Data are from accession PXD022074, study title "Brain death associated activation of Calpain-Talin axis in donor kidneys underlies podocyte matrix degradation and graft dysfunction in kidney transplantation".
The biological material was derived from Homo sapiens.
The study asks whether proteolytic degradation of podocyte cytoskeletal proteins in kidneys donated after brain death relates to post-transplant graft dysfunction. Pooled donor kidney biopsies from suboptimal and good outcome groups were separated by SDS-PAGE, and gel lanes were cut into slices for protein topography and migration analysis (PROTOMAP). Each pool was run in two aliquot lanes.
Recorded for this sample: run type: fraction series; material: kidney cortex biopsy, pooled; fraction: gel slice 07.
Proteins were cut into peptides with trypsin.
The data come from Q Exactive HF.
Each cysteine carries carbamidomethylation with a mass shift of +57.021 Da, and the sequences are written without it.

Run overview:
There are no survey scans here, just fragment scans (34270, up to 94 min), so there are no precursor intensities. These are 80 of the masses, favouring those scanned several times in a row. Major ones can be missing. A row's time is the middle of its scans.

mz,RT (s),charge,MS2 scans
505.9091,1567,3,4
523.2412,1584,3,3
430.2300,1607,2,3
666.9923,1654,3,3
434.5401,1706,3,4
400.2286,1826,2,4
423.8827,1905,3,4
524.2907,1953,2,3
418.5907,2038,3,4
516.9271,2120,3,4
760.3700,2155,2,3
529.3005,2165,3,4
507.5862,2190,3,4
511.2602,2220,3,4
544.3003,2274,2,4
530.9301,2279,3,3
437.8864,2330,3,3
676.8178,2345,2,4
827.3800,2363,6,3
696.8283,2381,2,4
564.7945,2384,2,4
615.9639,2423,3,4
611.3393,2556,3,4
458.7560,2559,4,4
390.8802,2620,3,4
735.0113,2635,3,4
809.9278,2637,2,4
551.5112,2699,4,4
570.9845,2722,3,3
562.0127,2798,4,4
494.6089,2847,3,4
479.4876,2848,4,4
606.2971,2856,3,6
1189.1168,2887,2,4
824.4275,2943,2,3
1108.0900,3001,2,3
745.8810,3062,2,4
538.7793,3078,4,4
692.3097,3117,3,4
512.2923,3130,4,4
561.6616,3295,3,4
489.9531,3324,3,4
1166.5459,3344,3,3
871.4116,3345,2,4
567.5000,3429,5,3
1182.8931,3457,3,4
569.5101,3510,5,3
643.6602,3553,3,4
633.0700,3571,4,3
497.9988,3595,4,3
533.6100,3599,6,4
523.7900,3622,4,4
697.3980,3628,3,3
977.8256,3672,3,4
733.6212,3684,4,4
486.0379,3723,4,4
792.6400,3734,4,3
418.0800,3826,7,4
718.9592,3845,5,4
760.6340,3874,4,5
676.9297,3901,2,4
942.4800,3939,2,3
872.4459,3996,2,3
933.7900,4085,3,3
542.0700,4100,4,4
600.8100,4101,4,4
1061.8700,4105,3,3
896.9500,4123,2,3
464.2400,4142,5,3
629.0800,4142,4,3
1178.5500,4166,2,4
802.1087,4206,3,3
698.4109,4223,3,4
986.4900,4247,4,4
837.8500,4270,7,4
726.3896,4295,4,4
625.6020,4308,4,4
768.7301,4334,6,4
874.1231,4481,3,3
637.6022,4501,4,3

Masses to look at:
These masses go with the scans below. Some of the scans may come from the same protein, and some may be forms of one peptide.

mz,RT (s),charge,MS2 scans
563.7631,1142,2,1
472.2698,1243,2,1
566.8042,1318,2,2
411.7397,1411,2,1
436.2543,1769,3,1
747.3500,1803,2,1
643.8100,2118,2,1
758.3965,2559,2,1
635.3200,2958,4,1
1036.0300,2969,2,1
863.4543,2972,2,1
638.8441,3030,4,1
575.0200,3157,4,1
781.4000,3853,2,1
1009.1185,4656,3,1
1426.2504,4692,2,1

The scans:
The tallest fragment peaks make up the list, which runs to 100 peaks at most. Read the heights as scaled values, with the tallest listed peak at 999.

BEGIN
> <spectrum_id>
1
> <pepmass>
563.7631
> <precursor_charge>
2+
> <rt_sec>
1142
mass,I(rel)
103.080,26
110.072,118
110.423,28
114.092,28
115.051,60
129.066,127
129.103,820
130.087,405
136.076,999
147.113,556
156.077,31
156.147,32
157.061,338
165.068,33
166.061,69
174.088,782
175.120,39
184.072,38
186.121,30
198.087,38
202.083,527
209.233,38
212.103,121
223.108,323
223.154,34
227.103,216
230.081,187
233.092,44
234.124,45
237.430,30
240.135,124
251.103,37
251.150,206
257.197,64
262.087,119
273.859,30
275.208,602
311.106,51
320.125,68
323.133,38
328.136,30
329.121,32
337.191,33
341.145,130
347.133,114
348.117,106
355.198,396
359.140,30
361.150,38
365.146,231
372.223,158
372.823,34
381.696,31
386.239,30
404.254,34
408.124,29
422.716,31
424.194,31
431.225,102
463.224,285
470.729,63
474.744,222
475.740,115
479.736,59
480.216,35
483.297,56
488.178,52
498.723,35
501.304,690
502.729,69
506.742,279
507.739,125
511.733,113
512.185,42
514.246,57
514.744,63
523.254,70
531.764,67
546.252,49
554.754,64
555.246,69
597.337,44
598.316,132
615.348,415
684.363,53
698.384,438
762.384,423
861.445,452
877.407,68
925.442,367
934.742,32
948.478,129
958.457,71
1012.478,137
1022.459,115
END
Proposed peptide: NSYM[Oxidation]NPEKK
Confidence in the match: very high, 99%
Assignments: y1 at 147.113, y2 at 275.208, y3 at 404.254, y4 at 501.304, y5 at 615.348, y6 at 762.384, y6++ at 381.696, y7 at 925.442, y7++ at 463.224, y8 at 1012.478, y8++ at 506.742, b2 at 202.083, b3 at 365.146, b4 at 512.185, y1-H2O at 129.103, y1-NH3 at 130.087, y2-H2O at 257.197, y3-H2O at 386.239, y4-H2O at 483.297, y5-H2O at 597.337, y5-NH3 at 598.316, y6-CH4SO at 698.384, y7-CH4SO at 861.445, y7-CH4SO++ at 431.225, y8-CH4SO at 948.478, y8-CH4SO++ at 474.744, b2-H2O at 184.072, b3-H2O at 347.133, b3-NH3 at 348.117, a2 at 174.088, precursor-CH4SO++ at 531.764, precursor-H2O++ at 554.754, precursor-NH3++ at 555.246, internal NP at 212.103, internal SY-CO at 223.108, internal PE at 227.103, internal SY-H2O at 233.092, internal SY at 251.103, internal M[Oxidation]N at 262.087, internal YM[Oxidation] at 311.106, internal NPE-H2O at 323.133, internal NPE at 341.145, internal PEK at 355.198, internal M[Oxidation]NP at 359.140, internal M[Oxidation]NPE at 488.178, Y immonium at 136.076

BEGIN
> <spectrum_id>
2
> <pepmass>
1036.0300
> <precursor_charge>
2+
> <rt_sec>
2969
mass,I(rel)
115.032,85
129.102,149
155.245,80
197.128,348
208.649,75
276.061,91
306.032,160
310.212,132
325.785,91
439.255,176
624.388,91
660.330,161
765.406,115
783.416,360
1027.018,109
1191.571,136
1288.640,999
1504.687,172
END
Proposed peptide: [Delta:H(2)C(2)]-LGIEKTDPTTLTDEEINR
Confidence in the match: low, 40%
Lower-ranked matches: other - low, 60%
Assignments: y5 at 660.330, y10 at 1191.571, y11 at 1288.640, y13 at 1504.687, b2 at 197.128, b3 at 310.212, b4 at 439.255, b7 at 783.416, b7-H2O at 765.406, precursor-H2O++ at 1027.018

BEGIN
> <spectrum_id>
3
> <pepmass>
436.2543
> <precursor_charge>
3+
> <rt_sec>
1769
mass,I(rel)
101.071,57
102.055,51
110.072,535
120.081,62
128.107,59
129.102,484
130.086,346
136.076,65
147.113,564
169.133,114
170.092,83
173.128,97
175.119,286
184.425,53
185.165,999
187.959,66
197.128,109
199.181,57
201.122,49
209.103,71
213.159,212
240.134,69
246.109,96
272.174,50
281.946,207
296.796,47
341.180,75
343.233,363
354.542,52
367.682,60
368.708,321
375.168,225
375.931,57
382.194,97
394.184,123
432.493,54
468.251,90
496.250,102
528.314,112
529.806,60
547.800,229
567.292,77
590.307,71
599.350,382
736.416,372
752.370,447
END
Proposed peptide: VLSGTIHAGQPVK
Confidence in the match: very high, 99%
Assignments: y1 at 147.113, y3 at 343.233, y5 at 528.314, y6 at 599.350, y7 at 736.416, y7++ at 368.708, y11++ at 547.800, b2 at 213.159, y1-H2O at 129.102, y1-NH3 at 130.086, a2 at 185.165, internal PV-CO at 169.133, internal LS-CO at 173.128, internal PV at 197.128, internal LS at 201.122, internal HA at 209.103, internal SGT at 246.109, internal HAGQ at 394.184, Q immonium at 101.071, H immonium at 110.072

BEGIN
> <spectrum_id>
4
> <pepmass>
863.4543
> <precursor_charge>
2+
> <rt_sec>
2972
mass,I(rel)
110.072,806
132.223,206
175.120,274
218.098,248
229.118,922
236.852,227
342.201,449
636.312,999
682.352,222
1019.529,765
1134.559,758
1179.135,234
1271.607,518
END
Proposed peptide: DLLLHDQCQITTLR
Confidence in the match: high, 90%
Assignments: y1 at 175.120, y8 at 1019.529, y9 at 1134.559, y10 at 1271.607, y10++ at 636.312, b2 at 229.118, b3 at 342.201, H immonium at 110.072

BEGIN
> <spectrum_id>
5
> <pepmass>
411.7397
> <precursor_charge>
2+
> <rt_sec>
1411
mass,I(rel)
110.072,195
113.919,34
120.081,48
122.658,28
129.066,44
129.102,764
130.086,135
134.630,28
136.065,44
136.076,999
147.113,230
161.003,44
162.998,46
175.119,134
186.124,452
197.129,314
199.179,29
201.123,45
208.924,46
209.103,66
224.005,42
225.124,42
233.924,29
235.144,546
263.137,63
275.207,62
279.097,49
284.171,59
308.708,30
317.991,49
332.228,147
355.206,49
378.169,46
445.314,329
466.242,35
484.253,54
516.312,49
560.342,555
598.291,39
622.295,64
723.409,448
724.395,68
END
Proposed peptide: VYDLGKK
Confidence in the match: very high, 99%
Assignments: y1 at 147.113, y2 at 275.207, y3 at 332.228, y4 at 445.314, y5 at 560.342, y6 at 723.409, b2 at 263.137, b3 at 378.169, y1-H2O at 129.102, y1-NH3 at 130.086, a2 at 235.144, internal GK at 186.124, internal YD at 279.097, Y immonium at 136.076

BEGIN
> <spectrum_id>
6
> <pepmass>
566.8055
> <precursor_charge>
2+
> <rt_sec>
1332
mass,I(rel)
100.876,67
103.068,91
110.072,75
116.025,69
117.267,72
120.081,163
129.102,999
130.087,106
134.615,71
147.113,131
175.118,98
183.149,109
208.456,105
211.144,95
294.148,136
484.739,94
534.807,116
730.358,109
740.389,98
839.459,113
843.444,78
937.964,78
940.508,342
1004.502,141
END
Proposed peptide: KPLNTEGVM[Oxidation]K
Confidence in the match: high, 90%
Assignments: y1 at 147.113, y2 at 294.148, y9 at 1004.502, b7 at 740.389, b8 at 839.459, y1-H2O at 129.102, y1-NH3 at 130.087, y9-CH4SO at 940.508, b9-H2O++ at 484.739, precursor-CH4SO++ at 534.807

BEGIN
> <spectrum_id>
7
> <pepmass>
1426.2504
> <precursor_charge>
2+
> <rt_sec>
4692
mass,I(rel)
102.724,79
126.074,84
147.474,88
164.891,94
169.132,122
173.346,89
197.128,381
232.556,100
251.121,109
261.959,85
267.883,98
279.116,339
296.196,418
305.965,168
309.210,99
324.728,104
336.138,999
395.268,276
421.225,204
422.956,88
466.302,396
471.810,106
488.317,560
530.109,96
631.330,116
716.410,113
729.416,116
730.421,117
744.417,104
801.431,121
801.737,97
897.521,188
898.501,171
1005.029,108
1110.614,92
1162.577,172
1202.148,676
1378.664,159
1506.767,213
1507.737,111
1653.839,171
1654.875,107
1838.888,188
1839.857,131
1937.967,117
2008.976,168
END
Proposed peptide: MFGIPVVVAVNAFKTDTESELDLISR
Confidence in the match: high, 90%
Assignments: y4 at 488.317, y10 at 1162.577, y12 at 1378.664, y13 at 1506.767, y14 at 1653.839, y16 at 1838.888, y17 at 1937.967, y18++ at 1005.029, y22++ at 1202.148, b2 at 279.116, b3 at 336.138, b7 at 744.417, b11-NH3 at 1110.614, a2 at 251.121, internal PV-CO at 169.132, internal PV at 197.128, internal PVV at 296.196, internal PVVV at 395.268, internal PVVVA at 466.302

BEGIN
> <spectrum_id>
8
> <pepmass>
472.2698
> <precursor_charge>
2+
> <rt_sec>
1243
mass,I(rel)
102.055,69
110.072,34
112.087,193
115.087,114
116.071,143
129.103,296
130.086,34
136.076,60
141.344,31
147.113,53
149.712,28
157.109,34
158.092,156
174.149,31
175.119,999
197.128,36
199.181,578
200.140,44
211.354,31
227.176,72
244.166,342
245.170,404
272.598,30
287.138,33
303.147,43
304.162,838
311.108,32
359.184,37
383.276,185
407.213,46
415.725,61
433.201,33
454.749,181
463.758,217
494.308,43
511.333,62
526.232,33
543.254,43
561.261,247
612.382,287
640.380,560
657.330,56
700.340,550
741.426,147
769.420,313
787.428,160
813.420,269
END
Proposed peptide: LIRQEER
Confidence in the match: very high, 99%
Assignments: y1 at 175.119, y2 at 304.162, y3 at 433.201, y4 at 561.261, y5++ at 359.184, y6++ at 415.725, b2 at 227.176, b3 at 383.276, b4 at 511.333, b5 at 640.380, b6 at 769.420, y1-H2O at 157.109, y1-NH3 at 158.092, y2-NH3 at 287.138, y4-H2O at 543.254, y5-NH3 at 700.340, y6-NH3 at 813.420, y6-NH3++ at 407.213, b4-NH3 at 494.308, a2 at 199.181, a5 at 612.382, a6 at 741.426, precursor-NH3++ at 463.758, E immonium at 102.055, R-NH3 immonium at 112.087

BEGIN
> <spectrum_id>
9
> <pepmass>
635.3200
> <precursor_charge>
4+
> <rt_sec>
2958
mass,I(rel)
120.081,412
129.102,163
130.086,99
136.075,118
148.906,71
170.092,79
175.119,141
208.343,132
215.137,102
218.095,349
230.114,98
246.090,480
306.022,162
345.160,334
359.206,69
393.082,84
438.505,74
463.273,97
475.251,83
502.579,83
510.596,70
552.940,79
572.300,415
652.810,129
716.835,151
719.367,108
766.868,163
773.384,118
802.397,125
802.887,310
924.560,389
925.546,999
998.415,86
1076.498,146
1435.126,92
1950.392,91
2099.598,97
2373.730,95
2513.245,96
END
Proposed peptide: LPEHEINRADEVEALTFPPSSGK as its M+2 isotope
Confidence in the match: high, 90%
Assignments: y5 at 475.251, y6 at 572.300, b6 at 719.367, b11++ at 652.810, b13++ at 766.868, y1-H2O at 129.102, y1-NH3 at 130.086, F immonium at 120.081

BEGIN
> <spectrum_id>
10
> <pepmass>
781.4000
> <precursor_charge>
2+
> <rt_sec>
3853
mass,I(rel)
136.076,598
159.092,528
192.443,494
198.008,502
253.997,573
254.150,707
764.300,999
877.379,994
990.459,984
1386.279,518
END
Proposed peptide: unknown

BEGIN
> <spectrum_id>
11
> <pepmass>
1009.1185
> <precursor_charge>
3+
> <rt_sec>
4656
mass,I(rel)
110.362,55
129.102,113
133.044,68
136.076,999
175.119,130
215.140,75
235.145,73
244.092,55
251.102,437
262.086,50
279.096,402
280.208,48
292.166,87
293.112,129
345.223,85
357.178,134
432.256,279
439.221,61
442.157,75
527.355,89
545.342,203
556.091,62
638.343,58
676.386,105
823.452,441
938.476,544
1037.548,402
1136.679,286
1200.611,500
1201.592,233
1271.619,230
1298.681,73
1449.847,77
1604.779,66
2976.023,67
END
Proposed peptide: DYYECTGIYKEACTAYVDFMISVAR
Confidence in the match: high, 90%
Assignments: y1 at 175.119, y3 at 345.223, y4 at 432.256, y5 at 545.342, y6 at 676.386, y7 at 823.452, y8 at 938.476, y9 at 1037.548, y10 at 1200.611, b2 at 279.096, b3 at 442.157, a2 at 251.102, internal CT at 262.086, internal YK at 292.166, internal YE at 293.112, C(cam) immonium at 133.044, Y immonium at 136.076

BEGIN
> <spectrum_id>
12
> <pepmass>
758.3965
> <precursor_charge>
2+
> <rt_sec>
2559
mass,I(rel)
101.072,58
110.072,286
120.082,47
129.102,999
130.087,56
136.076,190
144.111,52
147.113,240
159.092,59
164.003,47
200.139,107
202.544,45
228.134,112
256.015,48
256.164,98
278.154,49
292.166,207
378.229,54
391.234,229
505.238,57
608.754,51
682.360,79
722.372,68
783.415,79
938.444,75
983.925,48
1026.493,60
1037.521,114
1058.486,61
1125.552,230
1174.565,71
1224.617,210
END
Proposed peptide: YKVVQDTYQIMK
Confidence in the match: very high, 99%
Assignments: y1 at 147.113, y2 at 278.154, y5 at 682.360, y6 at 783.415, y8 at 1026.493, y10 at 1224.617, b2 at 292.166, b3 at 391.234, b9 at 1125.552, y1-H2O at 129.102, y1-NH3 at 130.087, y8-NH3++ at 505.238, internal VQ-CO at 200.139, internal VQ at 228.134, Q immonium at 101.072, Y immonium at 136.076

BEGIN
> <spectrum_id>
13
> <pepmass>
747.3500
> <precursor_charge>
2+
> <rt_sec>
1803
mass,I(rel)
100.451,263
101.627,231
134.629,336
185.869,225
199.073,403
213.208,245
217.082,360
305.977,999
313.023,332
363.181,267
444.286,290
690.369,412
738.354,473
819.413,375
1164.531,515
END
Proposed peptide: ESLSEEEAQKMGR
Confidence in the match: high, 90%
Assignments: y3 at 363.181, y6 at 690.369, y7 at 819.413, y10 at 1164.531, b2 at 217.082, b2-H2O at 199.073

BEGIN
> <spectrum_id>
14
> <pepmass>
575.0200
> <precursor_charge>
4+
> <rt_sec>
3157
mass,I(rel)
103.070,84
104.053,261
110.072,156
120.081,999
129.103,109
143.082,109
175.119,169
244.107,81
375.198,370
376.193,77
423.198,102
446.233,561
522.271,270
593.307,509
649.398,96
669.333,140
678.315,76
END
Proposed peptide: VEGHVFPEFKESDAMFAAER as its M+1 isotope
Confidence in the match: high, 90%
Assignments: y1 at 175.119, y3 at 375.198, y4 at 446.233, y5 at 593.307, b4 at 423.198, b5 at 522.271, b6 at 669.333, internal AA at 143.082, M immonium at 104.053, H immonium at 110.072, F immonium at 120.081

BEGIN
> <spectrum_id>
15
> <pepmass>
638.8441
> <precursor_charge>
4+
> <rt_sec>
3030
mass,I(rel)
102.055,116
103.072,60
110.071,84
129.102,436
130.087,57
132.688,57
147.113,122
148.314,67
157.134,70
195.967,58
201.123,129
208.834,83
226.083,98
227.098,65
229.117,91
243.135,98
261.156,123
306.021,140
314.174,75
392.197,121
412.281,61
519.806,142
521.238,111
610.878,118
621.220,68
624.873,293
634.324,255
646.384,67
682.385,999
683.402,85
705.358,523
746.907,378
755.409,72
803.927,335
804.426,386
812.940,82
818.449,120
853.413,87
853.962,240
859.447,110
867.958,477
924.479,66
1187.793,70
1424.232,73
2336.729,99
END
Proposed peptide: LIRQEERLPIDENQLALEMNK
Confidence in the match: very high, 99%
Assignments: y1 at 147.113, y2 at 261.156, y3 at 392.197, y4 at 521.238, y5 at 634.324, y6 at 705.358, y7 at 818.449, b8++ at 519.806, b10++ at 624.873, b11++ at 682.385, b12++ at 746.907, b13++ at 803.927, b14++ at 867.958, y1-H2O at 129.102, y1-NH3 at 130.087, b14-NH3++ at 859.447, internal ID-CO at 201.123, internal ID at 229.117, internal LE at 243.135, E immonium at 102.055, b13++ M+1 at 804.426

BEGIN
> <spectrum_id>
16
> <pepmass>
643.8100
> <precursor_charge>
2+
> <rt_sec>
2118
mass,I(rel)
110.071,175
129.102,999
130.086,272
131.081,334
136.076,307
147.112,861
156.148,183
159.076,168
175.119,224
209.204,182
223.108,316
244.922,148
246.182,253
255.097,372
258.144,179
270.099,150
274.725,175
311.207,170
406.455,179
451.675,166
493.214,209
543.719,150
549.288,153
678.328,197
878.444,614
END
Proposed peptide: SASYSLESTDVK
Confidence in the match: very high, 99%
Assignments: y1 at 147.112, y2 at 246.182, y5 at 549.288, y6 at 678.328, y8 at 878.444, b2 at 159.076, y1-H2O at 129.102, y1-NH3 at 130.086, a2 at 131.081, Y immonium at 136.076

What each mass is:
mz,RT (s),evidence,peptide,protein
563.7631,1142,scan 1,NSYM[Oxidation]NPEKK,MME
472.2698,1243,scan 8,LIRQEER,MME
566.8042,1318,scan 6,KPLNTEGVM[Oxidation]K,F13A1
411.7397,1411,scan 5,VYDLGKK,SF3B3
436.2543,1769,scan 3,VLSGTIHAGQPVK,EFTUD2
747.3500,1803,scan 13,ESLSEEEAQKMGR,SRRT
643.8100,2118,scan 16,SASYSLESTDVK,GAREM1
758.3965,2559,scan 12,YKVVQDTYQIMK,HGS
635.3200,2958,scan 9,LPEHEINRADEVEALTFPPSSGK as its M+2 isotope,STRN
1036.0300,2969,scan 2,[Delta:H(2)C(2)]-LGIEKTDPTTLTDEEINR (only a guess),"MTHFD1, if the peptide is right"
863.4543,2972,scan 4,DLLLHDQCQITTLR,NLRX1
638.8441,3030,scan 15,LIRQEERLPIDENQLALEMNK,MME
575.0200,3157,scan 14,VEGHVFPEFKESDAMFAAER as its M+1 isotope,HGS
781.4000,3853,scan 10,unassigned,-
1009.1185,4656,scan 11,DYYECTGIYKEACTAYVDFMISVAR,MME
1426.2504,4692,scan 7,MFGIPVVVAVNAFKTDTESELDLISR,MTHFD1

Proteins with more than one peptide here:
- Scans 1, 8, 11 and 15: 4 peptides of Neprilysin (MME, P08473). These scans cover residues 230-275 and 738-746 of its 750 residues.
- Scans 12 and 14: 2 peptides of Hepatocyte growth factor-regulated tyrosine kinase substrate (HGS, O14964). These scans cover residues 125-156 of its 777 residues.